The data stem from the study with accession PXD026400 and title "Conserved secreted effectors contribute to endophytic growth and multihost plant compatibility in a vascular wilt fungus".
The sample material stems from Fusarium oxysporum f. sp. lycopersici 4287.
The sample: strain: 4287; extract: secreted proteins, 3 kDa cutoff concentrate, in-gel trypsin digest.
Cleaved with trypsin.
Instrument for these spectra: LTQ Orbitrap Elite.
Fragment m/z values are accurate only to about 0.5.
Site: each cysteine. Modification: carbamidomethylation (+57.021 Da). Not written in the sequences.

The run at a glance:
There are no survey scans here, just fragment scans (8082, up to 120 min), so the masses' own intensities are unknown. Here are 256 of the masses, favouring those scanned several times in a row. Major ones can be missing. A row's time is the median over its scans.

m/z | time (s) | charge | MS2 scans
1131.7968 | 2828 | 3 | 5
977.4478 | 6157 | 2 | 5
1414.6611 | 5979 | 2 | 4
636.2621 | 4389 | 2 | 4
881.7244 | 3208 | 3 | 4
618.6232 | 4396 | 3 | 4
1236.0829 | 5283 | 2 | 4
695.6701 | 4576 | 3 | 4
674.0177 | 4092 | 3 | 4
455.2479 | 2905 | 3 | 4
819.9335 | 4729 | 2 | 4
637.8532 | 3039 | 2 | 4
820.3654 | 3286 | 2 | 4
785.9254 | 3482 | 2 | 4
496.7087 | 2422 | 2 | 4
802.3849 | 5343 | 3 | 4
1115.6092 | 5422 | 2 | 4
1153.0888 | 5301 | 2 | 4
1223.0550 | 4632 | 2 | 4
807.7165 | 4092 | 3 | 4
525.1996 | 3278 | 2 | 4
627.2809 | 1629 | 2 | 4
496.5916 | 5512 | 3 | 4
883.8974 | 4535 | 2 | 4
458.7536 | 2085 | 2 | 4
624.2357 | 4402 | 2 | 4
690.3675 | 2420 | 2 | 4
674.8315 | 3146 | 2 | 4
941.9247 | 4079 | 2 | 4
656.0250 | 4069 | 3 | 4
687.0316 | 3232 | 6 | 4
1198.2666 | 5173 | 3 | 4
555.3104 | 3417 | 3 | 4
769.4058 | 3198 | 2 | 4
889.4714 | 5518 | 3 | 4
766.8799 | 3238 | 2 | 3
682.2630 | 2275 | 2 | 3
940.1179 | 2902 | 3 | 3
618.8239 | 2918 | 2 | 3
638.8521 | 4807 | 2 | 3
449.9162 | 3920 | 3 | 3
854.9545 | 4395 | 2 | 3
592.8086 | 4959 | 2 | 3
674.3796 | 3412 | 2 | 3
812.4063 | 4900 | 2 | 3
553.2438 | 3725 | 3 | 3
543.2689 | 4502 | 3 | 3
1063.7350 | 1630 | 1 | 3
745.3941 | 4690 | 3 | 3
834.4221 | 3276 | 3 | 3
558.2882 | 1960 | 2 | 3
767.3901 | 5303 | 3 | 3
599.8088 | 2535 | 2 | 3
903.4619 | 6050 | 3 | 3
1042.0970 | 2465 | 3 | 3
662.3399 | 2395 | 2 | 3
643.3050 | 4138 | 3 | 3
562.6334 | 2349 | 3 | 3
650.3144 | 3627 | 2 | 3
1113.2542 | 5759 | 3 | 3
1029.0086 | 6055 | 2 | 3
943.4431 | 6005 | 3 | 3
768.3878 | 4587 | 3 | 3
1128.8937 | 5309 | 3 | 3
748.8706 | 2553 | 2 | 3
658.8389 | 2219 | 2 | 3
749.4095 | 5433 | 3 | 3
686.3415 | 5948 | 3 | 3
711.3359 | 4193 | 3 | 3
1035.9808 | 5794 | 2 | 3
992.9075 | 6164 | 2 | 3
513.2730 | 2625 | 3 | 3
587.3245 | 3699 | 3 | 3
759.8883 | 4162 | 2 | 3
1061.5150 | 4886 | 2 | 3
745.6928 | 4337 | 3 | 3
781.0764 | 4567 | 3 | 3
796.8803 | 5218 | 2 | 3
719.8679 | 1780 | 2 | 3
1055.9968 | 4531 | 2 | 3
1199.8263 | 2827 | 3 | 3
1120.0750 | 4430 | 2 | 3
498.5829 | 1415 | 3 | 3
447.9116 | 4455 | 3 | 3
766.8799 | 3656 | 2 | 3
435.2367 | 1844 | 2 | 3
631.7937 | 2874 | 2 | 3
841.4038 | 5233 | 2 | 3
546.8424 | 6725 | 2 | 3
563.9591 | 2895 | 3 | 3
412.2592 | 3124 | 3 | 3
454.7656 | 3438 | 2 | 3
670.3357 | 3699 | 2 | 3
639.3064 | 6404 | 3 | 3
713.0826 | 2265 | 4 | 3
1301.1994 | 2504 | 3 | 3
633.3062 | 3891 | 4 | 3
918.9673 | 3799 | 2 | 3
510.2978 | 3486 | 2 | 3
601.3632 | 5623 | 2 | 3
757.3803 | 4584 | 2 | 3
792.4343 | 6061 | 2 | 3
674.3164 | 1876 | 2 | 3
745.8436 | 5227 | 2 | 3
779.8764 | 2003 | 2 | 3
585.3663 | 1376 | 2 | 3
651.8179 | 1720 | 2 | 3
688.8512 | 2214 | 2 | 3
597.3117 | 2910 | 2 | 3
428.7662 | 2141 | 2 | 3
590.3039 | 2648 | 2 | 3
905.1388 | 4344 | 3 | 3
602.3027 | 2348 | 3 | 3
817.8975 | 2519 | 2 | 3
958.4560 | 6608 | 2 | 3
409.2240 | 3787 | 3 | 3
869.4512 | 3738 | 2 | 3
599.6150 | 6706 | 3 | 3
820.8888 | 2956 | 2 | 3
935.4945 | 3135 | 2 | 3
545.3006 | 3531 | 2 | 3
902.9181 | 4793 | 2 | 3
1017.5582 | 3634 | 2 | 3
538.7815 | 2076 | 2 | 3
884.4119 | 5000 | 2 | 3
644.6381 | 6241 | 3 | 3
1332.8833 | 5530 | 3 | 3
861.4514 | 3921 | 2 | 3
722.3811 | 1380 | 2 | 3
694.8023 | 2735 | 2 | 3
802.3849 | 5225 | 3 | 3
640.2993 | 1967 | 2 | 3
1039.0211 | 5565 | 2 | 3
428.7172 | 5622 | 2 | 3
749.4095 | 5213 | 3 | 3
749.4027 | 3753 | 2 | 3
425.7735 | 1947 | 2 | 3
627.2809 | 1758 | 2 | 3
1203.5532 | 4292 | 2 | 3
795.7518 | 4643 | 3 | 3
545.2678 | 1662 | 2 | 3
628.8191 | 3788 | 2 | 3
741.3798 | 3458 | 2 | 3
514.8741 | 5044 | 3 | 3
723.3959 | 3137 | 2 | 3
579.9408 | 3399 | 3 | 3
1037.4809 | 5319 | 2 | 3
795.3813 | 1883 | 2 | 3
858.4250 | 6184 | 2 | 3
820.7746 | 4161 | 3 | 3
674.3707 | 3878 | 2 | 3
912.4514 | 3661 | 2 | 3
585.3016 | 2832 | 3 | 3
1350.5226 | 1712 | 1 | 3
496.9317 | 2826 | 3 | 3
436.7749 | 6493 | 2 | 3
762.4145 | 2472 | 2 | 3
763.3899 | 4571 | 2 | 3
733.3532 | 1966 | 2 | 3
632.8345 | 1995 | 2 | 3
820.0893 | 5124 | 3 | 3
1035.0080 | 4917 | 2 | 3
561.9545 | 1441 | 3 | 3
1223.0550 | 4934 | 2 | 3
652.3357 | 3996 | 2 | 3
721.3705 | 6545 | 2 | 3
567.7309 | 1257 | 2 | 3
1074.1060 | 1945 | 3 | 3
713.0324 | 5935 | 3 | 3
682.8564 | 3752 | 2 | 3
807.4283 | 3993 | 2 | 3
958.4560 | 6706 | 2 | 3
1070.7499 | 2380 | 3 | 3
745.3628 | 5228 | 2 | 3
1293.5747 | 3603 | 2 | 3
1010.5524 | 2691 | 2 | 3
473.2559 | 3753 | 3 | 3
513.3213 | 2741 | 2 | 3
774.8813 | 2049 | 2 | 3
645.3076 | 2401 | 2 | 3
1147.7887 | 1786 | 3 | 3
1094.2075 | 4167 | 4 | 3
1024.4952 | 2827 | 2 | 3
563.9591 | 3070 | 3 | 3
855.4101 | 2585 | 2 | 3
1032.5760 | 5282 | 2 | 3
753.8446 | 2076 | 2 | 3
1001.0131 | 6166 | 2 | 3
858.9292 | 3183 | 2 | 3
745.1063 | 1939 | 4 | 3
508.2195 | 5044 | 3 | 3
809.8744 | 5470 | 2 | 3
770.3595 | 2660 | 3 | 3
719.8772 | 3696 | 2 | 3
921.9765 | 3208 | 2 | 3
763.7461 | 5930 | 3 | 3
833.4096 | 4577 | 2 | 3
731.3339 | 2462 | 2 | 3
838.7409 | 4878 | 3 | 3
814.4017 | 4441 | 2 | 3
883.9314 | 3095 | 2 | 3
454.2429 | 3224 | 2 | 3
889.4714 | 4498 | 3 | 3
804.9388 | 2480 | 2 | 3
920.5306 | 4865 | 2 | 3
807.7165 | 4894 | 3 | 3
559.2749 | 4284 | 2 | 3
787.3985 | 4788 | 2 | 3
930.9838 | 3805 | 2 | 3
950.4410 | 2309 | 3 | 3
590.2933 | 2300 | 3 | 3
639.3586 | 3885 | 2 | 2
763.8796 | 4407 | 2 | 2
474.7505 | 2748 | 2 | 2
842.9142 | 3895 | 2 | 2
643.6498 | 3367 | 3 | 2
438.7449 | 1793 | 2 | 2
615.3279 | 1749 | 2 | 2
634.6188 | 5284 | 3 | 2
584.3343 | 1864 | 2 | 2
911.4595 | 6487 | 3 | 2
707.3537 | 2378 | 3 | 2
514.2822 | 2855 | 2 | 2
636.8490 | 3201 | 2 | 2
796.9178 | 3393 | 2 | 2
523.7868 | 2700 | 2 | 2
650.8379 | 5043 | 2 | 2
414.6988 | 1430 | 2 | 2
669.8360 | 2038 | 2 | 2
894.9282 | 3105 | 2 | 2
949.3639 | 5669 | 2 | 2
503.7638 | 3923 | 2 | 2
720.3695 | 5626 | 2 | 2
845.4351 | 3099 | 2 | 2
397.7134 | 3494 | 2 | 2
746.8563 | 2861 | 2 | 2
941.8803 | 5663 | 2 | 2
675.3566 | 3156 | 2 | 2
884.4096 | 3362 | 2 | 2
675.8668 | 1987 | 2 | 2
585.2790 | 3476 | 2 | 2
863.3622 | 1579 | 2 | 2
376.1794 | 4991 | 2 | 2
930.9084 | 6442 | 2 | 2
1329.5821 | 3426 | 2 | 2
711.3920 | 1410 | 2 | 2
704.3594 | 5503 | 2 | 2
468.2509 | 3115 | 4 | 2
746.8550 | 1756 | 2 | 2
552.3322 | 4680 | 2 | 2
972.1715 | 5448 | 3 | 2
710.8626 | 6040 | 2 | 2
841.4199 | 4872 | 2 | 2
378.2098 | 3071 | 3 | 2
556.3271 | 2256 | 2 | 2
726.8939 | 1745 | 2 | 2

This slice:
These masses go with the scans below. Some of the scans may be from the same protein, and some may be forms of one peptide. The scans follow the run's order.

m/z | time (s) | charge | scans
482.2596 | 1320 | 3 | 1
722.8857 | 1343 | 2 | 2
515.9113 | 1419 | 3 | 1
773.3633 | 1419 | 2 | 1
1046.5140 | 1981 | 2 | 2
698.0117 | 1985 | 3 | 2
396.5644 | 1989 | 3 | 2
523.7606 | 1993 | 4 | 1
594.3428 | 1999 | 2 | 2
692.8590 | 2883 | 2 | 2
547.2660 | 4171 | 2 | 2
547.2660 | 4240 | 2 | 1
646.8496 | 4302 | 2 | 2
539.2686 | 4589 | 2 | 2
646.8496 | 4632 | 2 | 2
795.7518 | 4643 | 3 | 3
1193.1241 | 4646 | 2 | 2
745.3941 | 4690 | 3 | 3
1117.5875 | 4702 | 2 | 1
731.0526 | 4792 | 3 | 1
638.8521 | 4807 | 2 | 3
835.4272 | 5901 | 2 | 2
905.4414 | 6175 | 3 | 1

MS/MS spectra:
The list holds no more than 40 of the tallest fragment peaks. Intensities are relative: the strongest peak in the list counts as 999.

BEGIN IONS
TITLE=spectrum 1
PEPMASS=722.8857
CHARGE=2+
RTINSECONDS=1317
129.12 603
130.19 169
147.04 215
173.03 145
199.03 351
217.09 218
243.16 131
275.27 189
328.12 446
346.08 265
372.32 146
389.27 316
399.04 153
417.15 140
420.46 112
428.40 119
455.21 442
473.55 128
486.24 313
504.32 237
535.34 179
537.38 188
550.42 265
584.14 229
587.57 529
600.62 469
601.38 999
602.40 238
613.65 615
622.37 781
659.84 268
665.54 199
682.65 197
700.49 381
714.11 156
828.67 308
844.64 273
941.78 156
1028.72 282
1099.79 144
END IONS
Peak labels:
* 147.04 = y1
* 275.27 = y2
* 389.27 = y3
* 601.38 = y5
* 700.49 = y6
* 828.67 = y7
* 1028.72 = y9
* 1099.79 = y10
* 550.42 = y10(2+)
* 665.54 = y12(2+)
* 217.09 = b2
* 346.08 = b3
* 417.15 = b4
* 844.64 = b8
* 129.12 = y1-H2O
* 372.32 = y3-NH3
* 199.03 = b2-H2O
* 328.12 = b3-H2O
* 399.04 = b4-H2O
* 486.24 = b5-H2O
* 504.32 = y4 or b5
* 941.78 = y8 or b9
* 714.11 = precursor-H2O(2+)
* 602.40 = y5 isotope
Call: DTEASLKVPDNKK
Match probability: 99%

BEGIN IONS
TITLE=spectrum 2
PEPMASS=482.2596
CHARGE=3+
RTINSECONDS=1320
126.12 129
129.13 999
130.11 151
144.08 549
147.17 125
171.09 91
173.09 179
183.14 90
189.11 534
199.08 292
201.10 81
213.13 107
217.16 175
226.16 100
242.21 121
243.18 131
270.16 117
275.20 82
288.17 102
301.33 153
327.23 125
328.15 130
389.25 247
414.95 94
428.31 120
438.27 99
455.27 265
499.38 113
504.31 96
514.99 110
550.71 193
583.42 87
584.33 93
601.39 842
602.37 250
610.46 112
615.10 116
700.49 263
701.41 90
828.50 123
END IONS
Same neutral mass as scan 1, in a different charge state and at about the same time. Shared peaks include scan 1's b2, y1, y2, y3, y5, y6, y7 and y10(2+).
Peak labels:
* 147.17 = y1
* 275.20 = y2
* 389.25 = y3
* 504.31 = y4
* 601.39 = y5
* 301.33 = y5(2+)
* 700.49 = y6
* 828.50 = y7
* 414.95 = y7(2+)
* 514.99 = y9(2+)
* 550.71 = y10(2+)
* 615.10 = y11(2+)
* 217.16 = b2
* 129.13 = y1-H2O
* 583.42 = y5-H2O
* 584.33 = y5-NH3
* 199.08 = b2-H2O
* 328.15 = b3-H2O
* 189.11 = a2
* 602.37 = y5 isotope
* 701.41 = y6 isotope
Call: DTEASLKVPDNKK
Match probability: 99%

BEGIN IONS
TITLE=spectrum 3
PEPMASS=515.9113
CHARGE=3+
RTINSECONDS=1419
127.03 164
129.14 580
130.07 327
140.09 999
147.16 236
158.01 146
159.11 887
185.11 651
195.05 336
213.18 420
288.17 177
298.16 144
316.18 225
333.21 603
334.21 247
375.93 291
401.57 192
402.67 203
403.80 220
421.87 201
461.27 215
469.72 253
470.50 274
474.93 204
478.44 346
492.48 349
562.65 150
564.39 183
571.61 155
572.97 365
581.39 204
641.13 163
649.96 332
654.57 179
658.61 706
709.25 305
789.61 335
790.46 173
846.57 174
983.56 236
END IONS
Peak labels:
* 147.16 = y1
* 333.21 = y2
* 470.50 = y3
* 572.97 = y8(2+)
* 658.61 = y10(2+)
* 709.25 = y11(2+)
* 288.17 = b3
* 474.93 = b8(2+)
* 129.14 = y1-H2O
* 316.18 = y2-NH3
* 581.39 = y4-NH3
* 213.18 = b2-H2O
* 401.57 = b7-H2O(2+) or b7-NH3(2+)
* 159.11 = immonium W
Call: ETGNNRFEQHWK
Match probability: 99%

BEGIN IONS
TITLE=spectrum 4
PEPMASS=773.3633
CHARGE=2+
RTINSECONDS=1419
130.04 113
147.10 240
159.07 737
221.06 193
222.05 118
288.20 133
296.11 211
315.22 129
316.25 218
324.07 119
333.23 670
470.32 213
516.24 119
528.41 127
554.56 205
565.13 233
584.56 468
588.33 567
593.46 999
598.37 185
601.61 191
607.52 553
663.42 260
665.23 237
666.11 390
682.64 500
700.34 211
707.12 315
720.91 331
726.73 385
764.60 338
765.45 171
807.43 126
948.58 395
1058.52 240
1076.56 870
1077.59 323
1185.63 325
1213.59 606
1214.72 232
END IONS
The same neutral mass as scan 3, in a different charge state and at about the same time. Shared peaks include that scan's b3, y1, y2 and y3.
Peak labels:
* 147.10 = y1
* 333.23 = y2
* 470.32 = y3
* 598.37 = y4
* 288.20 = b3
* 516.24 = b5
* 948.58 = b8
* 1076.56 = b9
* 1213.59 = b10
* 607.52 = b10(2+)
* 130.04 = y1-NH3
* 315.22 = y2-H2O
* 316.25 = y2-NH3
* 1058.52 = b9-H2O
* 764.60 = precursor-H2O(2+)
* 159.07 = immonium W
* 1077.59 = b9 isotope
* 1214.72 = b10 isotope
Call: ETGNNRFEQHWK
Match probability: 99%

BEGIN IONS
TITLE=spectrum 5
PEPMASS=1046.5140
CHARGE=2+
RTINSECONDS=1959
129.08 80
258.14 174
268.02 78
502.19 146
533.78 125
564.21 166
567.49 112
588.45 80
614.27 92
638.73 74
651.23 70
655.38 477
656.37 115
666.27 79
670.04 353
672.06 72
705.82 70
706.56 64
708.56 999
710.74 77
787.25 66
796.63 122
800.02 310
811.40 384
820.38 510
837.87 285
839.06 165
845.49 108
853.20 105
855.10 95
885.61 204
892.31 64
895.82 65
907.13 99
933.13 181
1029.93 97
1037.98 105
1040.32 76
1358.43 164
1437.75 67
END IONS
Peak labels:
* 655.38 = y6
* 708.56 = b6
* 1437.75 = b13
* 796.63 = b15(2+)
* 129.08 = y1-H2O
* 258.14 = y2-NH3
* 853.20 = b7-H2O or b16(2+)
* 656.37 = y6 isotope
Call: HDANNRYPAPGEDPGLIQK
Match probability: 60%

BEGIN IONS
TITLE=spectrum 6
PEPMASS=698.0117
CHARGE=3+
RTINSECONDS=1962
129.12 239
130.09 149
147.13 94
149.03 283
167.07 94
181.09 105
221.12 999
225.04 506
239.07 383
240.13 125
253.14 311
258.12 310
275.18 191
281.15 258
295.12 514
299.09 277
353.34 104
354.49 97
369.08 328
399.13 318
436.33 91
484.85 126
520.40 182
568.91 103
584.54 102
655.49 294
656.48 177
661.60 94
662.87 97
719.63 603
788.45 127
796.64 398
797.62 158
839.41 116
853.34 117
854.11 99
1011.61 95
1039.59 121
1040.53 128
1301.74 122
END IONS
Peak labels:
* 147.13 = y1
* 275.18 = y2
* 655.49 = y6
* 253.14 = b2
* 436.33 = b7(2+)
* 484.85 = b8(2+)
* 1039.59 = b9
* 520.40 = b9(2+)
* 568.91 = b10(2+)
* 719.63 = b13(2+)
* 796.64 = b15(2+)
* 129.12 = y1-H2O
* 258.12 = y2-NH3
* 225.04 = a2
* 853.34 = b7-H2O or b16(2+)
Call: HDANNRYPAPGEDPGLIQK
Match probability: 99%

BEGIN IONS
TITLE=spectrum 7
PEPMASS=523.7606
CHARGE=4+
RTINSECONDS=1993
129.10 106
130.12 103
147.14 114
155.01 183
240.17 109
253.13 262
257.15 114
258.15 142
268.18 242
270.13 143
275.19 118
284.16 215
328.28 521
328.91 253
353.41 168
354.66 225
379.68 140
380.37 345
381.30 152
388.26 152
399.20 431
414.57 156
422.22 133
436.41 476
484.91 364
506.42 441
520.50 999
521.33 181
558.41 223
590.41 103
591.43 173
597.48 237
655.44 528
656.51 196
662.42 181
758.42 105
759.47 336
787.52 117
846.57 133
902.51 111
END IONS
The same neutral mass as scan 6, at another charge. The peaks in common include that scan's b2, b7(2+), b8(2+), b9(2+), y1, y2 and y6.
Peak labels:
* 147.14 = y1
* 275.19 = y2
* 388.26 = y3
* 558.41 = y5
* 655.44 = y6
* 328.28 = y6(2+)
* 253.13 = b2
* 354.66 = b6(2+)
* 436.41 = b7(2+)
* 484.91 = b8(2+)
* 520.50 = b9(2+)
* 379.68 = b10(3+)
* 597.48 = b11(2+)
* 129.10 = y1-H2O
* 257.15 = y2-H2O
* 258.15 = y2-NH3
* 787.52 = b15-H2O(2+)
* 656.51 = y6 isotope
Call: HDANNRYPAPGEDPGLIQK
Match probability: 99%

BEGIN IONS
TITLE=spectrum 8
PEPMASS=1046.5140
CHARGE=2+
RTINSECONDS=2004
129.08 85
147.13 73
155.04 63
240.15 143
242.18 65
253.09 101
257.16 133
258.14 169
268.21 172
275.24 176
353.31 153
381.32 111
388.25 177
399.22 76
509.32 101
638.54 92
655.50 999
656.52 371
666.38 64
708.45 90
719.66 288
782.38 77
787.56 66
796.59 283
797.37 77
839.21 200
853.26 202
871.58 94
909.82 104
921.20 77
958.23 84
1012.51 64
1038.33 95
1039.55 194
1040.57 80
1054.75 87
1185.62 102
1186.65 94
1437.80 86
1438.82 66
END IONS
Same neutral mass as scan 7, at another charge and at about the same time. Shared peaks include that scan's b2, y1, y2, y3 and y6.
Peak labels:
* 147.13 = y1
* 275.24 = y2
* 388.25 = y3
* 655.50 = y6
* 253.09 = b2
* 708.45 = b6
* 871.58 = b7
* 1039.55 = b9
* 1437.80 = b13
* 719.66 = b13(2+)
* 796.59 = b15(2+)
* 909.82 = b17(2+)
* 129.08 = y1-H2O
* 257.16 = y2-H2O
* 258.14 = y2-NH3
* 638.54 = y6-NH3
* 787.56 = b15-H2O(2+)
* 853.26 = b7-H2O or b16(2+)
* 656.52 = y6 isotope
* 1040.57 = b9 isotope
* 1438.82 = b13 isotope
Call: HDANNRYPAPGEDPGLIQK
Match probability: 99%

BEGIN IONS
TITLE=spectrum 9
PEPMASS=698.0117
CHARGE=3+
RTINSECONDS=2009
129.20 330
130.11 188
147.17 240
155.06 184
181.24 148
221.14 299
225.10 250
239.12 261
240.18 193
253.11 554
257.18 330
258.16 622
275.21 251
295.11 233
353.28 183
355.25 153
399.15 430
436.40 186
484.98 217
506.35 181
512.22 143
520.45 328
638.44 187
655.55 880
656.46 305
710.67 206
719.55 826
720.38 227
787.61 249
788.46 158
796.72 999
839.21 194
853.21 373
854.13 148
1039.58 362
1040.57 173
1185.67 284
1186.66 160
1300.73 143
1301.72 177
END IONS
The same precursor as scan 6. Shared peaks include that scan's b8(2+), b9, b9(2+), b13(2+), b15(2+), y1, y2 and y6.
Peak labels:
* 147.17 = y1
* 275.21 = y2
* 655.55 = y6
* 253.11 = b2
* 436.40 = b7(2+)
* 484.98 = b8(2+)
* 1039.58 = b9
* 520.45 = b9(2+)
* 719.55 = b13(2+)
* 796.72 = b15(2+)
* 853.21 = b16(2+)
* 129.20 = y1-H2O
* 257.18 = y2-H2O
* 258.16 = y2-NH3
* 638.44 = y6-NH3
* 787.61 = b15-H2O(2+)
* 225.10 = a2
* 512.22 = b14(3+) or b9-NH3(2+)
* 656.46 = y6 isotope
* 1040.57 = b9 isotope
Call: HDANNRYPAPGEDPGLIQK
Match probability: 99%

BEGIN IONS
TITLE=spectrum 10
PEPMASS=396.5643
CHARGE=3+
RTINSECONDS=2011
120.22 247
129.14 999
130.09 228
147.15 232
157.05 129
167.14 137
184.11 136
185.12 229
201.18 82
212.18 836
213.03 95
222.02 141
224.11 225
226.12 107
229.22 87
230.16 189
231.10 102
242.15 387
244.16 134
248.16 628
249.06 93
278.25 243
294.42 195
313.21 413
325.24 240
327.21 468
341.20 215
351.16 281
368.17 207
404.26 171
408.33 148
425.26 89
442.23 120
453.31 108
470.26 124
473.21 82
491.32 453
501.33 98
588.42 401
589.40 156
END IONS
Peak labels:
* 147.15 = y1
* 248.16 = y2
* 404.26 = y4
* 491.32 = y5
* 588.42 = y6
* 351.16 = y7(2+)
* 408.33 = y8(2+)
* 244.16 = b4(2+)
* 129.14 = y1-H2O
* 230.16 = y2-H2O
* 470.26 = b4-NH3
* 589.40 = y6 isotope
Call: FKPNLPSGVTK
Match probability: 99%

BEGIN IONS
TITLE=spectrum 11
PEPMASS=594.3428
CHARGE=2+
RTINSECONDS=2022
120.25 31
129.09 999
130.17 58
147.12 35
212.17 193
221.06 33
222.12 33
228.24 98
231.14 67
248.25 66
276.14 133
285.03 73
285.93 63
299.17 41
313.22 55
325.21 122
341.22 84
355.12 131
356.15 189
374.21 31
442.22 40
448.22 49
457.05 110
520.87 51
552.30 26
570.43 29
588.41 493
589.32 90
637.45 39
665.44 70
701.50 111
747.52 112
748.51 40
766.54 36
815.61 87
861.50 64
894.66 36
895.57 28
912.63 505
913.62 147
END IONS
Peak labels:
* 147.12 = y1
* 588.41 = y6
* 701.50 = y7
* 815.61 = y8
* 912.63 = y9
* 457.05 = y9(2+)
* 520.87 = y10(2+)
* 276.14 = b2
* 129.09 = y1-H2O
* 231.14 = y2-NH3
* 570.43 = y6-H2O
* 894.66 = y9-H2O
* 356.15 = b3-NH3
* 766.54 = b7-H2O
* 589.32 = y6 isotope
* 913.62 = y9 isotope
Call: FKPNLPSGVTK
Match probability: 99%

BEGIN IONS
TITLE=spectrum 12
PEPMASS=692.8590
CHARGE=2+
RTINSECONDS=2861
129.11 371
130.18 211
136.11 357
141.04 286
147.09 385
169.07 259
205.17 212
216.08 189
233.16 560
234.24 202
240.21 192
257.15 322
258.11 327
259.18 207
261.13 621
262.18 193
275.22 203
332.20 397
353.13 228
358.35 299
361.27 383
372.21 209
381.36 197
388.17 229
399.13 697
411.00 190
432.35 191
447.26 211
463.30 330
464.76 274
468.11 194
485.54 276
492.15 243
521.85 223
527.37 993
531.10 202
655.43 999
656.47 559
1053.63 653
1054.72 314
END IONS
Relative to scan 6, the neutral mass is about 707.31 Da lighter. Recurring here: scan 6's y1, y2 and y6. Shifted by that mass: scan 6's b9 to 332.20 (b3 here).
Peak labels:
* 147.09 = y1
* 275.22 = y2
* 388.17 = y3
* 655.43 = y6
* 1053.63 = y10
* 527.37 = y10(2+)
* 261.13 = b2
* 332.20 = b3
* 129.11 = y1-H2O
* 257.15 = y2-H2O
* 258.11 = y2-NH3
* 468.11 = b5-H2O
* 233.16 = a2
* 656.47 = y6 isotope
* 1054.72 = y10 isotope
Call: YPAPGEDPGLIQK
Match probability: 99%

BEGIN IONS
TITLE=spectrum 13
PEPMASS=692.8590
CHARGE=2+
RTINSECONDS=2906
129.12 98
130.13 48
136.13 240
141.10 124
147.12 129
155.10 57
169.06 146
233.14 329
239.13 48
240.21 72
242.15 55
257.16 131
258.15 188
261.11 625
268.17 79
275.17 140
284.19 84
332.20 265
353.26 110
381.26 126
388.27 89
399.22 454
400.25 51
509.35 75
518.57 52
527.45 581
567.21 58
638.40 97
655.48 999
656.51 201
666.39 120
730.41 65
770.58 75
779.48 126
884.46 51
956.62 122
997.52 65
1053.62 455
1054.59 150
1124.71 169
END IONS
Same precursor as scan 12. The peaks in common include that scan's b2, b3, y1, y2, y3, y6, y10 and y10(2+).
Peak labels:
* 147.12 = y1
* 275.17 = y2
* 388.27 = y3
* 655.48 = y6
* 770.58 = y7
* 956.62 = y9
* 1053.62 = y10
* 527.45 = y10(2+)
* 1124.71 = y11
* 261.11 = b2
* 332.20 = b3
* 730.41 = b7
* 884.46 = b9
* 997.52 = b10
* 129.12 = y1-H2O
* 257.16 = y2-H2O
* 258.15 = y2-NH3
* 638.40 = y6-NH3
* 233.14 = a2
* 656.51 = y6 isotope
* 1054.59 = y10 isotope
Call: YPAPGEDPGLIQK
Match probability: 99%

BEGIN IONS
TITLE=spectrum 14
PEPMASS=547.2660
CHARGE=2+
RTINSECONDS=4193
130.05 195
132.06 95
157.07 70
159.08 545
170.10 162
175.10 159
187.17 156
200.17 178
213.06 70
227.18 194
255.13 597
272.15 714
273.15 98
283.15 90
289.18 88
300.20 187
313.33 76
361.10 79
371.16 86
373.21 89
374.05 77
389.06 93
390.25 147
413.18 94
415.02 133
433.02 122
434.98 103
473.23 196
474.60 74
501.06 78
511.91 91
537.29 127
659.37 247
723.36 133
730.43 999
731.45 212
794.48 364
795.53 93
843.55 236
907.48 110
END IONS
Peak labels:
* 175.10 = y1
* 289.18 = y2
* 390.25 = y3
* 537.29 = y4
* 723.36 = y5
* 794.48 = y6
* 907.48 = y7
* 300.20 = b2
* 371.16 = b3
* 157.07 = y1-H2O
* 373.21 = y3-NH3
* 272.15 = a2
* 795.53 = y6 isotope
Call: WLAWM(ox)TNR
Match probability: 99%

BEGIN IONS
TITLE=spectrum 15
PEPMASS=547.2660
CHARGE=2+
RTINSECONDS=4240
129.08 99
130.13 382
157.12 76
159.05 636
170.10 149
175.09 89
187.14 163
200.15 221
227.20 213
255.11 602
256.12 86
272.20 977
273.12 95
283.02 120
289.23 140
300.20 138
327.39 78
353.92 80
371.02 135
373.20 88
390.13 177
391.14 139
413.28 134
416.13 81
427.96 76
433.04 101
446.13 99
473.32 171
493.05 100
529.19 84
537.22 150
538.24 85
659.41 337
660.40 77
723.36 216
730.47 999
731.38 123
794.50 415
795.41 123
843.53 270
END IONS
The same precursor as scan 14. The peaks in common include that scan's b2, b3, y1, y2, y3, y4, y5 and y6.
Peak labels:
* 175.09 = y1
* 289.23 = y2
* 390.13 = y3
* 537.22 = y4
* 723.36 = y5
* 794.50 = y6
* 300.20 = b2
* 371.02 = b3
* 157.12 = y1-H2O
* 373.20 = y3-NH3
* 272.20 = a2
* 795.41 = y6 isotope
Call: WLAWM(ox)TNR
Match probability: 99%

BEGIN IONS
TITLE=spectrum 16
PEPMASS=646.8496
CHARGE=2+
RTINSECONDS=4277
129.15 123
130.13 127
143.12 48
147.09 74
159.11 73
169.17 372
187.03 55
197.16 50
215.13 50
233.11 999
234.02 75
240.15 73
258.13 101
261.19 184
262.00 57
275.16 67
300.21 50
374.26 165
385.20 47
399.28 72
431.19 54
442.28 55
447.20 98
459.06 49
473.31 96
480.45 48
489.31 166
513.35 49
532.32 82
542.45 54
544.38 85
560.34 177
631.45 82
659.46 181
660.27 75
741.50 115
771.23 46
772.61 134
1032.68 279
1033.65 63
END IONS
Peak labels:
* 147.09 = y1
* 275.16 = y2
* 374.26 = y3
* 473.31 = y4
* 544.38 = y5
* 659.46 = y6
* 772.61 = y7
* 1032.68 = y9
* 261.19 = b2
* 129.15 = y1-H2O
* 130.13 = y1-NH3
* 258.13 = y2-NH3
* 233.11 = a2
* 660.27 = y6 isotope
* 1033.65 = y9 isotope
Call: M(ox)LPYLDAVVQK
Match probability: 99%

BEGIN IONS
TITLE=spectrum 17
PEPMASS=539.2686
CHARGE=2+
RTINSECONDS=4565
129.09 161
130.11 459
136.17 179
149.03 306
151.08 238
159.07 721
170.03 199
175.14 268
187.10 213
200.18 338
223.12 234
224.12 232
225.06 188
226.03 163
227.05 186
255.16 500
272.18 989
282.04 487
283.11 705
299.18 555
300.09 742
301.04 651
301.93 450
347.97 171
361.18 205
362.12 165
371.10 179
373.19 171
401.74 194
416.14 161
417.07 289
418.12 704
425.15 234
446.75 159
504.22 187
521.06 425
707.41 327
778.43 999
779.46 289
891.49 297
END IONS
Relative to scan 14, the neutral mass is about 15.99 Da lighter. Shared peaks include scan 14's b2, b3 and y1. Shifted by that mass: scan 14's y4 to 521.06, y5 to 707.41, y6 to 778.43, y7 to 891.49.
Peak labels:
* 175.14 = y1
* 521.06 = y4
* 707.41 = y5
* 778.43 = y6
* 891.49 = y7
* 300.09 = b2
* 371.10 = b3
* 373.19 = y3-NH3
* 504.22 = y4-NH3
* 282.04 = b2-H2O
* 272.18 = a2
* 779.46 = y6 isotope
Call: WLAWMTNR
Match probability: 99%

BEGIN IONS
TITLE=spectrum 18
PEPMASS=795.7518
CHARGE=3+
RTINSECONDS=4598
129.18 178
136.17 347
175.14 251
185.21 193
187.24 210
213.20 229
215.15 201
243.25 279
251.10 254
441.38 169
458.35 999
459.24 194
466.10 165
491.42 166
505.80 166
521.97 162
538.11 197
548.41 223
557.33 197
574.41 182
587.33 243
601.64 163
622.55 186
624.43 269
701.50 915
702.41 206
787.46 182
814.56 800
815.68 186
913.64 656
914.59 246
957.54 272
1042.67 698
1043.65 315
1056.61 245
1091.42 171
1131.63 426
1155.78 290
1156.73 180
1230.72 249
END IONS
Peak labels:
* 175.14 = y1
* 458.35 = y4
* 587.33 = y5
* 701.50 = y6
* 814.56 = y7
* 913.64 = y8
* 1042.67 = y9
* 521.97 = y9(2+)
* 1155.78 = y10
* 624.43 = b6
* 787.46 = b7
* 538.11 = b10(2+)
* 1131.63 = b11
* 1230.72 = b12
* 441.38 = y4-NH3
* 957.54 = b9-H2O
* 1056.61 = b10-H2O
* 557.33 = b11-H2O(2+)
* 136.17 = immonium Y
* 459.24 = y4 isotope
* 702.41 = y6 isotope
* 815.68 = y7 isotope
* 914.59 = y8 isotope
* 1043.65 = y9 isotope
* 1156.73 = y10 isotope
Call: IHTNSAYSTVGVIEVLNEPVSR
Match probability: 99%

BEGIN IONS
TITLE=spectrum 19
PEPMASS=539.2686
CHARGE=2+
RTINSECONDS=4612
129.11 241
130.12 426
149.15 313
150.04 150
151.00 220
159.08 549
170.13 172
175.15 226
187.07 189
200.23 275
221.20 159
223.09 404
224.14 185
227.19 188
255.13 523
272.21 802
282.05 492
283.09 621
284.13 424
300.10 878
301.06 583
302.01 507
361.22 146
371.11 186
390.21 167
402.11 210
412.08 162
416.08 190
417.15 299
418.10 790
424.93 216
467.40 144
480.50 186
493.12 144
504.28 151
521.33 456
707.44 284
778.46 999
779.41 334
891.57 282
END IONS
Same precursor as scan 17. Shared peaks include that scan's b2, y1, y4, y5, y6 and y7.
Peak labels:
* 175.15 = y1
* 390.21 = y3
* 521.33 = y4
* 707.44 = y5
* 778.46 = y6
* 891.57 = y7
* 300.10 = b2
* 504.28 = y4-NH3
* 272.21 = a2
* 779.41 = y6 isotope
Call: WLAWMTNR
Match probability: 99%

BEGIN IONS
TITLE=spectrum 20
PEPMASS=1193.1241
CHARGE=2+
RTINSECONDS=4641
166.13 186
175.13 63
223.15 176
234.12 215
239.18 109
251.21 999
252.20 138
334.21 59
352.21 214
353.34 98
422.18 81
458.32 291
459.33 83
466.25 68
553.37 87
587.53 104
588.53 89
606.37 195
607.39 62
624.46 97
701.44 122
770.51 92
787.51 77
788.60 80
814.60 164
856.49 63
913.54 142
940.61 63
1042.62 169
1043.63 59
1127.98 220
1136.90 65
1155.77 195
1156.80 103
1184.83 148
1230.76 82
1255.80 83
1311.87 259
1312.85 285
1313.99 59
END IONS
Same neutral mass as scan 18, at another charge. The peaks in common include scan 18's y1, y4, y5, y6, y7, y8, y9 and y10.
Peak labels:
* 175.13 = y1
* 458.32 = y4
* 587.53 = y5
* 701.44 = y6
* 814.60 = y7
* 913.54 = y8
* 1042.62 = y9
* 1155.77 = y10
* 1311.87 = y12
* 1136.90 = y21(2+)
* 251.21 = b2
* 352.21 = b3
* 466.25 = b4
* 553.37 = b5
* 624.46 = b6
* 787.51 = b7
* 1230.76 = b12
* 334.21 = b3-H2O
* 606.37 = b6-H2O
* 770.51 = b7-NH3
* 856.49 = b8-H2O
* 223.15 = a2
* 459.33 = y4 isotope
* 1043.63 = y9 isotope
* 1156.80 = y10 isotope
Call: IHTNSAYSTVGVIEVLNEPVSR
Match probability: 99%

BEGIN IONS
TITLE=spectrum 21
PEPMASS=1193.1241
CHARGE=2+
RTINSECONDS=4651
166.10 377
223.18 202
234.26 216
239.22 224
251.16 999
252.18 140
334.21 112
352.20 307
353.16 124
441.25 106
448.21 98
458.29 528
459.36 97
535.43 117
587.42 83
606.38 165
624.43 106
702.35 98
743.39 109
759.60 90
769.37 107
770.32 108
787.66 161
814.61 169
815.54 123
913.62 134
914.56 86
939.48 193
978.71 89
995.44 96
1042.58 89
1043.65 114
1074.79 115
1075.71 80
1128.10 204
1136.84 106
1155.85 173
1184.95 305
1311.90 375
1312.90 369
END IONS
Same precursor as scan 20 and at about the same time. Recurring here: scan 20's y4, y5, y7, y8, y9, y10, y12 and y21(2+).
Peak labels:
* 458.29 = y4
* 587.42 = y5
* 814.61 = y7
* 913.62 = y8
* 1042.58 = y9
* 1155.85 = y10
* 1311.90 = y12
* 1136.84 = y21(2+)
* 251.16 = b2
* 352.20 = b3
* 624.43 = b6
* 787.66 = b7
* 1074.79 = b10
* 334.21 = b3-H2O
* 448.21 = b4-H2O
* 535.43 = b5-H2O
* 606.38 = b6-H2O
* 769.37 = b7-H2O
* 770.32 = b7-NH3
* 223.18 = a2
* 759.60 = a7
* 459.36 = y4 isotope
* 914.56 = y8 isotope
* 1075.71 = b10 isotope
* 1312.90 = y12 isotope
Call: IHTNSAYSTVGVIEVLNEPVSR
Match probability: 99%

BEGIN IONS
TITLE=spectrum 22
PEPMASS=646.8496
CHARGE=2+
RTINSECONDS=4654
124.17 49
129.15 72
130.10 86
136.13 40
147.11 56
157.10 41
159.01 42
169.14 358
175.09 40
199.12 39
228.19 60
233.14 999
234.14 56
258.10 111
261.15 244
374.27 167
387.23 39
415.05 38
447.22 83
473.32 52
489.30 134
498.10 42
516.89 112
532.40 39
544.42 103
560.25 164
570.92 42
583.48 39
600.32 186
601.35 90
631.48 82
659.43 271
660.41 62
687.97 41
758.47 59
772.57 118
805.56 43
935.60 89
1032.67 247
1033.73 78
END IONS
Same precursor as scan 16, but 6 min later. The peaks in common include scan 16's b2, y1, y3, y4, y5, y6, y7 and y9.
Peak labels:
* 147.11 = y1
* 374.27 = y3
* 473.32 = y4
* 544.42 = y5
* 659.43 = y6
* 772.57 = y7
* 935.60 = y8
* 1032.67 = y9
* 516.89 = y9(2+)
* 261.15 = b2
* 129.15 = y1-H2O
* 130.10 = y1-NH3
* 258.10 = y2-NH3
* 233.14 = a2
* 136.13 = immonium Y
* 660.41 = y6 isotope
* 1033.73 = y9 isotope
Call: M(ox)LPYLDAVVQK
Match probability: 99%

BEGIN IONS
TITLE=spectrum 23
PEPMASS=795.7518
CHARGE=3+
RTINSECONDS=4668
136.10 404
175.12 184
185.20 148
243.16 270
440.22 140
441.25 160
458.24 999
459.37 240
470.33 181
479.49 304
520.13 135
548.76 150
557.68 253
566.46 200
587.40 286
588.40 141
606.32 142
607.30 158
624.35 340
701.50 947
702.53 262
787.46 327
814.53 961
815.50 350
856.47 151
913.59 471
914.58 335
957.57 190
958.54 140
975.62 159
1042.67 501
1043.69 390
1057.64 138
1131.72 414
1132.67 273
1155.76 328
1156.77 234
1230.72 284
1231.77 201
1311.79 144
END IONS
The same precursor as scan 18. Recurring here: scan 18's y1, y4, y5, y6, y7, y8, y9 and y10.
Peak labels:
* 175.12 = y1
* 458.24 = y4
* 587.40 = y5
* 701.50 = y6
* 814.53 = y7
* 913.59 = y8
* 1042.67 = y9
* 1155.76 = y10
* 1311.79 = y12
* 624.35 = b6
* 787.46 = b7
* 975.62 = b9
* 1131.72 = b11
* 566.46 = b11(2+)
* 1230.72 = b12
* 441.25 = y4-NH3
* 606.32 = b6-H2O
* 856.47 = b8-H2O
* 957.57 = b9-H2O
* 1057.64 = b10-NH3
* 136.10 = immonium Y
* 459.37 = y4 isotope
* 588.40 = y5 isotope
* 702.53 = y6 isotope
* 815.50 = y7 isotope
* 914.58 = y8 isotope
* 1043.69 = y9 isotope
* 1132.67 = b11 isotope
* 1156.77 = y10 isotope
* 1231.77 = b12 isotope
Call: IHTNSAYSTVGVIEVLNEPVSR
Match probability: 99%

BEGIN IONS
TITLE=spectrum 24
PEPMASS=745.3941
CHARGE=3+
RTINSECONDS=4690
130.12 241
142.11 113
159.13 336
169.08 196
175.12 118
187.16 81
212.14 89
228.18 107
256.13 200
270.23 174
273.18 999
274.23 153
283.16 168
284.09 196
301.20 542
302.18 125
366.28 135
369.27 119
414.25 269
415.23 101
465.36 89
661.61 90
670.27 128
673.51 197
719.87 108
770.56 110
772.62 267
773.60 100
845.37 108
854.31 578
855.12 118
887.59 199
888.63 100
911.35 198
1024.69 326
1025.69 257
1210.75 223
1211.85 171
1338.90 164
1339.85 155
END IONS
Peak labels:
* 175.12 = y1
* 673.51 = y6
* 772.62 = y7
* 887.59 = y8
* 1024.69 = y9
* 1338.90 = y12
* 670.27 = y12(2+)
* 719.87 = y13(2+)
* 854.31 = y16(2+)
* 911.35 = y17(2+)
* 301.20 = b2
* 414.25 = b3
* 270.23 = y2-H2O
* 283.16 = b2-H2O
* 273.18 = a2
* 1210.75 = y11 or b11
* 159.13 = immonium W
* 415.23 = b3 isotope
* 773.60 = y7 isotope
* 888.63 = y8 isotope
* 1025.69 = y9 isotope
* 1339.85 = y12 isotope
Call: NWINPATVQSVHDVGLNTIR
Match probability: 99%

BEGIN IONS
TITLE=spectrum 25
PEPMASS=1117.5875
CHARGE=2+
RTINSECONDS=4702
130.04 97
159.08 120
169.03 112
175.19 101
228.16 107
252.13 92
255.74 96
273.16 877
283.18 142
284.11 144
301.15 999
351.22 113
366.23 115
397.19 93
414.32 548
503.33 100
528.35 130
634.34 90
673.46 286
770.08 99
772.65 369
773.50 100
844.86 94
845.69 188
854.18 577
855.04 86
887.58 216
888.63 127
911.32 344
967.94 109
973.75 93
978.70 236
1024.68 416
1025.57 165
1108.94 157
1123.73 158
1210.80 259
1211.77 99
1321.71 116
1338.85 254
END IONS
Same neutral mass as scan 24, at another charge and at about the same time. Recurring here: that scan's y1, y6, y7, y8, y9, y12, y16(2+) and y17(2+).
Peak labels:
* 175.19 = y1
* 503.33 = y4
* 673.46 = y6
* 772.65 = y7
* 887.58 = y8
* 1024.68 = y9
* 1123.73 = y10
* 1210.80 = y11
* 1338.85 = y12
* 770.08 = y14(2+)
* 854.18 = y16(2+)
* 911.32 = y17(2+)
* 967.94 = y18(2+)
* 301.15 = b2
* 414.32 = b3
* 528.35 = b4
* 1321.71 = y12-NH3
* 283.18 = b2-H2O
* 284.11 = b2-NH3
* 397.19 = b3-NH3
* 273.16 = a2
* 1108.94 = precursor-H2O(2+)
* 159.08 = immonium W
* 773.50 = y7 isotope
* 888.63 = y8 isotope
* 1025.57 = y9 isotope
* 1211.77 = y11 isotope
Call: NWINPATVQSVHDVGLNTIR
Match probability: 99%

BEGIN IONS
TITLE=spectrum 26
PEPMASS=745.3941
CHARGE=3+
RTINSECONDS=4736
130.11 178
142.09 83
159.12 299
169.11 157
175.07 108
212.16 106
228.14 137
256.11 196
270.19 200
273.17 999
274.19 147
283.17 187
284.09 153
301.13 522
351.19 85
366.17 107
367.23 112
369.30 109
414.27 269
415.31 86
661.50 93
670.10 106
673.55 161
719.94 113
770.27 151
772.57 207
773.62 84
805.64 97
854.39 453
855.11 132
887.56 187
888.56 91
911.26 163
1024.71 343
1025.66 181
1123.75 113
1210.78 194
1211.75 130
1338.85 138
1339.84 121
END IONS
The same precursor as scan 24. The peaks in common include that scan's y6, y7, y8, y9, y12, y12(2+), y16(2+) and y17(2+).
Peak labels:
* 673.55 = y6
* 772.57 = y7
* 887.56 = y8
* 1024.71 = y9
* 1123.75 = y10
* 1338.85 = y12
* 670.10 = y12(2+)
* 770.27 = y14(2+)
* 805.64 = y15(2+)
* 854.39 = y16(2+)
* 911.26 = y17(2+)
* 301.13 = b2
* 414.27 = b3
* 283.17 = b2-H2O
* 273.17 = a2
* 1210.78 = y11 or b11
* 159.12 = immonium W
* 415.31 = b3 isotope
* 773.62 = y7 isotope
* 888.56 = y8 isotope
* 1025.66 = y9 isotope
* 1339.84 = y12 isotope
Call: NWINPATVQSVHDVGLNTIR
Match probability: 99%

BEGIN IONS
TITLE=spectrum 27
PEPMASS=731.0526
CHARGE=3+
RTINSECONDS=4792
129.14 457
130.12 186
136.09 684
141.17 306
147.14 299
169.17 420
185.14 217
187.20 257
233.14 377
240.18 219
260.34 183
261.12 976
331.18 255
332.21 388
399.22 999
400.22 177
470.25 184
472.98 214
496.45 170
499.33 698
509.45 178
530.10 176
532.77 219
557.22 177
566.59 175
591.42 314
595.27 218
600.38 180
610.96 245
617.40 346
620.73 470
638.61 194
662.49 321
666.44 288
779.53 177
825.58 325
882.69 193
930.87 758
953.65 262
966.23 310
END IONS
Compared with scan 12, the neutral mass is about 806.43 Da heavier. Shared peaks include that scan's b2, b3 and y1.
Peak labels:
* 147.14 = y1
* 260.34 = y2
* 331.18 = y3
* 499.33 = y5
* 662.49 = y6
* 825.58 = y7
* 953.65 = y8
* 399.22 = y10(3+)
* 620.73 = y17(3+)
* 966.23 = y18(2+)
* 261.12 = b2
* 332.21 = b3
* 129.14 = y1-H2O
* 610.96 = b12-H2O(2+)
* 233.14 = a2
* 930.87 = y17(2+) or b17(2+)
* 136.09 = immonium Y
Call: YPAPGEDPGLIQKYYPAALK
Match probability: 90%

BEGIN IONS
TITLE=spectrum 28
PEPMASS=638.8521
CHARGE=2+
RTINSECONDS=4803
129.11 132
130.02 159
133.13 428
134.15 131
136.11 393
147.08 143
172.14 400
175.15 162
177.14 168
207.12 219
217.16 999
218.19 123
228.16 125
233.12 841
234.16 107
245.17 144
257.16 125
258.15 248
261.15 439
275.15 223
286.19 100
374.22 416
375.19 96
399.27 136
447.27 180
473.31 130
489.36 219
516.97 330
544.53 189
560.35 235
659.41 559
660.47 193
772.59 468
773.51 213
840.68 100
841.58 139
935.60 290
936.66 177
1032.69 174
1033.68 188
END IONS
Relative to scan 16, this peptide measures about 16.00 Da lighter. Recurring here: that scan's y1, y2, y3, y4, y5, y6, y7 and y9. Moved by the same mass: that scan's b2 to 245.17.
Peak labels:
* 147.08 = y1
* 275.15 = y2
* 374.22 = y3
* 473.31 = y4
* 544.53 = y5
* 659.41 = y6
* 772.59 = y7
* 935.60 = y8
* 1032.69 = y9
* 516.97 = y9(2+)
* 245.17 = b2
* 129.11 = y1-H2O
* 257.16 = y2-H2O
* 258.15 = y2-NH3
* 217.16 = a2
* 136.11 = immonium Y
* 375.19 = y3 isotope
* 660.47 = y6 isotope
* 773.51 = y7 isotope
* 936.66 = y8 isotope
Call: MLPYLDAVVQK
Match probability: 99%

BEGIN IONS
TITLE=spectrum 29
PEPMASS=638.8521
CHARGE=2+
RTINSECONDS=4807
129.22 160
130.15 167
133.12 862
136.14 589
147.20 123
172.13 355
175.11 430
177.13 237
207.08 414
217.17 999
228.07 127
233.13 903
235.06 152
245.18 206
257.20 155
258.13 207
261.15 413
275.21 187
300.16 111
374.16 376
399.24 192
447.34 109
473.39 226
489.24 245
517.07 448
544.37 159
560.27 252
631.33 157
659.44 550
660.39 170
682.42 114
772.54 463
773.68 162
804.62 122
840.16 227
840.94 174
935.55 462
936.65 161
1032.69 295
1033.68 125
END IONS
The same precursor as scan 28 and at about the same time. Shared peaks include that scan's y3, y4, y5, y6, y7, y8, y9 and y9(2+).
Peak labels:
* 147.20 = y1
* 275.21 = y2
* 374.16 = y3
* 473.39 = y4
* 544.37 = y5
* 659.44 = y6
* 772.54 = y7
* 935.55 = y8
* 1032.69 = y9
* 517.07 = y9(2+)
* 245.18 = b2
* 129.22 = y1-H2O
* 130.15 = y1-NH3
* 257.20 = y2-H2O
* 258.13 = y2-NH3
* 217.17 = a2
* 136.14 = immonium Y
* 660.39 = y6 isotope
* 773.68 = y7 isotope
* 936.65 = y8 isotope
* 1033.68 = y9 isotope
Call: MLPYLDAVVQK
Match probability: 99%

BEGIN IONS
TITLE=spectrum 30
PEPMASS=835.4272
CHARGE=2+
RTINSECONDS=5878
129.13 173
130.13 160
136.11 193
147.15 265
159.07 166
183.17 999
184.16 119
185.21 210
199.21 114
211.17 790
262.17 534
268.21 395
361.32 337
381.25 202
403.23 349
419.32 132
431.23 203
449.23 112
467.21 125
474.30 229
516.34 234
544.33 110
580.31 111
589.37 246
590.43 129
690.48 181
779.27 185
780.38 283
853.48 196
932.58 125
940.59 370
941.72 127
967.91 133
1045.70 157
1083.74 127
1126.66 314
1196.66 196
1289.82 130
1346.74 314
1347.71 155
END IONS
Peak labels:
* 147.15 = y1
* 262.17 = y2
* 361.32 = y3
* 474.30 = y4
* 589.37 = y5
* 690.48 = y6
* 853.48 = y7
* 940.59 = y8
* 1126.66 = y9
* 1289.82 = y10
* 1346.74 = y11
* 779.27 = y13(2+)
* 211.17 = b2
* 381.25 = b4
* 544.33 = b5
* 1196.66 = b10
* 129.13 = y1-H2O
* 183.17 = a2
* 516.34 = a5
* 136.11 = immonium Y
* 159.07 = immonium W
* 941.72 = y8 isotope
* 1347.71 = y11 isotope
Call: IPIGYWSYTDIVDK
Match probability: 99%

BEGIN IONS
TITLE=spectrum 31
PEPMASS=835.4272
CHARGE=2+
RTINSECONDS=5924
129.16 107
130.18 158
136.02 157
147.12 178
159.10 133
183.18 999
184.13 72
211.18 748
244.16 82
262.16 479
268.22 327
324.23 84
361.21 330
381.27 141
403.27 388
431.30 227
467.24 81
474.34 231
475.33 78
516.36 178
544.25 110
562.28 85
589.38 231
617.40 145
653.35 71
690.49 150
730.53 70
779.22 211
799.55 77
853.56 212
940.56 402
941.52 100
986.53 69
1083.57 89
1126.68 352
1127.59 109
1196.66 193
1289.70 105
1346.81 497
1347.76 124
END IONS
The same precursor as scan 30. Shared peaks include scan 30's y5, y6, y7, y8, y9, y10, y11 and y13(2+).
Peak labels:
* 147.12 = y1
* 262.16 = y2
* 361.21 = y3
* 474.34 = y4
* 589.38 = y5
* 690.49 = y6
* 853.56 = y7
* 940.56 = y8
* 1126.68 = y9
* 1289.70 = y10
* 1346.81 = y11
* 779.22 = y13(2+)
* 211.18 = b2
* 324.23 = b3
* 381.27 = b4
* 544.25 = b5
* 1196.66 = b10
* 129.16 = y1-H2O
* 130.18 = y1-NH3
* 244.16 = y2-H2O
* 799.55 = b7-H2O
* 183.18 = a2
* 516.36 = a5
* 136.02 = immonium Y
* 159.10 = immonium W
* 475.33 = y4 isotope
* 941.52 = y8 isotope
* 1127.59 = y9 isotope
* 1347.76 = y11 isotope
Call: IPIGYWSYTDIVDK
Match probability: 99%

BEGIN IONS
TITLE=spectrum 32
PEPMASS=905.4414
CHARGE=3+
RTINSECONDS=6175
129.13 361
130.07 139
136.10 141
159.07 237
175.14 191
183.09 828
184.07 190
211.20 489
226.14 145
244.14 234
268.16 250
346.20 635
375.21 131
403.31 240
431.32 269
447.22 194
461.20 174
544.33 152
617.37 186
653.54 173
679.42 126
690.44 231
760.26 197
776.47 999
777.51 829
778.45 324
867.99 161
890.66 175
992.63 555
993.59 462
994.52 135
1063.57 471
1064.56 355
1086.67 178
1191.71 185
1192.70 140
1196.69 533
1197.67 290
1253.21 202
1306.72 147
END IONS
Compared with scan 30, the neutral mass is about 1044.46 Da heavier. Shared peaks include that scan's b2 and b5. Shifted by that mass: that scan's y1 to 1191.71 (y11 here), y2 to 1306.72 (y12 here).
Peak labels:
* 175.14 = y1
* 346.20 = y3
* 461.20 = y4
* 679.42 = y6
* 776.47 = y7
* 992.63 = y9
* 1063.57 = y10
* 1191.71 = y11
* 1306.72 = y12
* 760.26 = y14(2+)
* 211.20 = b2
* 544.33 = b5
* 183.09 = a2
* 867.99 = y16(2+) or y23(3+)
* 136.10 = immonium Y
* 159.07 = immonium W
* 1064.56 = y10 isotope
* 1192.70 = y11 isotope
Call: IPIGYWSYTDIVDKASEPFADGNR
Match probability: 99%

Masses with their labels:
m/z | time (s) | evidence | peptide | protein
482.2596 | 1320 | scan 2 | DTEASLKVPDNKK | glucan endo-1,6-beta-glucosidase (A0A0J9UID5)
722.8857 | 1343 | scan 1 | DTEASLKVPDNKK | glucan endo-1,6-beta-glucosidase (A0A0J9UID5)
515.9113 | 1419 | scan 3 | ETGNNRFEQHWK | glucan endo-1,6-beta-glucosidase (A0A0J9UID5)
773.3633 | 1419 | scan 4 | ETGNNRFEQHWK | glucan endo-1,6-beta-glucosidase (A0A0J9UID5)
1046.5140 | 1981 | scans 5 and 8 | HDANNRYPAPGEDPGLIQK | glucan endo-1,6-beta-glucosidase (A0A0J9UID5)
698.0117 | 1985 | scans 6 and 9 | HDANNRYPAPGEDPGLIQK | glucan endo-1,6-beta-glucosidase (A0A0J9UID5)
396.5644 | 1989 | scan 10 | FKPNLPSGVTK | glucan endo-1,6-beta-glucosidase (A0A0J9UID5)
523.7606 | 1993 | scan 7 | HDANNRYPAPGEDPGLIQK | glucan endo-1,6-beta-glucosidase (A0A0J9UID5)
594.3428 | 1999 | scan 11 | FKPNLPSGVTK | glucan endo-1,6-beta-glucosidase (A0A0J9UID5)
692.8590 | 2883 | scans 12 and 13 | YPAPGEDPGLIQK | glucan endo-1,6-beta-glucosidase (A0A0J9UID5)
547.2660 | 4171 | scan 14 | WLAWM(ox)TNR | glucan endo-1,6-beta-glucosidase (A0A0J9UID5)
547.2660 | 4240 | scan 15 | WLAWM(ox)TNR | glucan endo-1,6-beta-glucosidase (A0A0J9UID5)
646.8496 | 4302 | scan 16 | M(ox)LPYLDAVVQK | glucan endo-1,6-beta-glucosidase (A0A0J9UID5)
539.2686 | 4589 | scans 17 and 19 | WLAWMTNR | glucan endo-1,6-beta-glucosidase (A0A0J9UID5)
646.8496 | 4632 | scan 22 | M(ox)LPYLDAVVQK | glucan endo-1,6-beta-glucosidase (A0A0J9UID5)
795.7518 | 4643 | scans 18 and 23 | IHTNSAYSTVGVIEVLNEPVSR | glucan endo-1,6-beta-glucosidase (A0A0J9UID5)
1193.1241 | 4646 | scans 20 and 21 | IHTNSAYSTVGVIEVLNEPVSR | glucan endo-1,6-beta-glucosidase (A0A0J9UID5)
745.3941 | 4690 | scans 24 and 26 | NWINPATVQSVHDVGLNTIR | glucan endo-1,6-beta-glucosidase (A0A0J9UID5)
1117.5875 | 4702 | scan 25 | NWINPATVQSVHDVGLNTIR | glucan endo-1,6-beta-glucosidase (A0A0J9UID5)
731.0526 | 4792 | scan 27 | YPAPGEDPGLIQKYYPAALK | glucan endo-1,6-beta-glucosidase (A0A0J9UID5)
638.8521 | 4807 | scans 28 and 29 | MLPYLDAVVQK | glucan endo-1,6-beta-glucosidase (A0A0J9UID5)
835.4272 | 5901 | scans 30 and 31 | IPIGYWSYTDIVDK | glucan endo-1,6-beta-glucosidase (A0A0J9UID5)
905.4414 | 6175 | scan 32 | IPIGYWSYTDIVDKASEPFADGNR | glucan endo-1,6-beta-glucosidase (A0A0J9UID5)

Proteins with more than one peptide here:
- Scans 1, 2, 3, 4, 6, 7, 8, 9, 10, 11, 12, 13, 14, 15, 16, 17, 18, 19, 20, 21, 22, 23, 24, 25, 26, 27, 28, 29, 30, 31 and 32: 12 peptides of glucan endo-1,6-beta-glucosidase (FOXG_02921, A0A0J9UID5). These scans cover residues 41-51, 98-164, 210-265 and 269-281 of its 430 residues. Scan 5 may belong here too.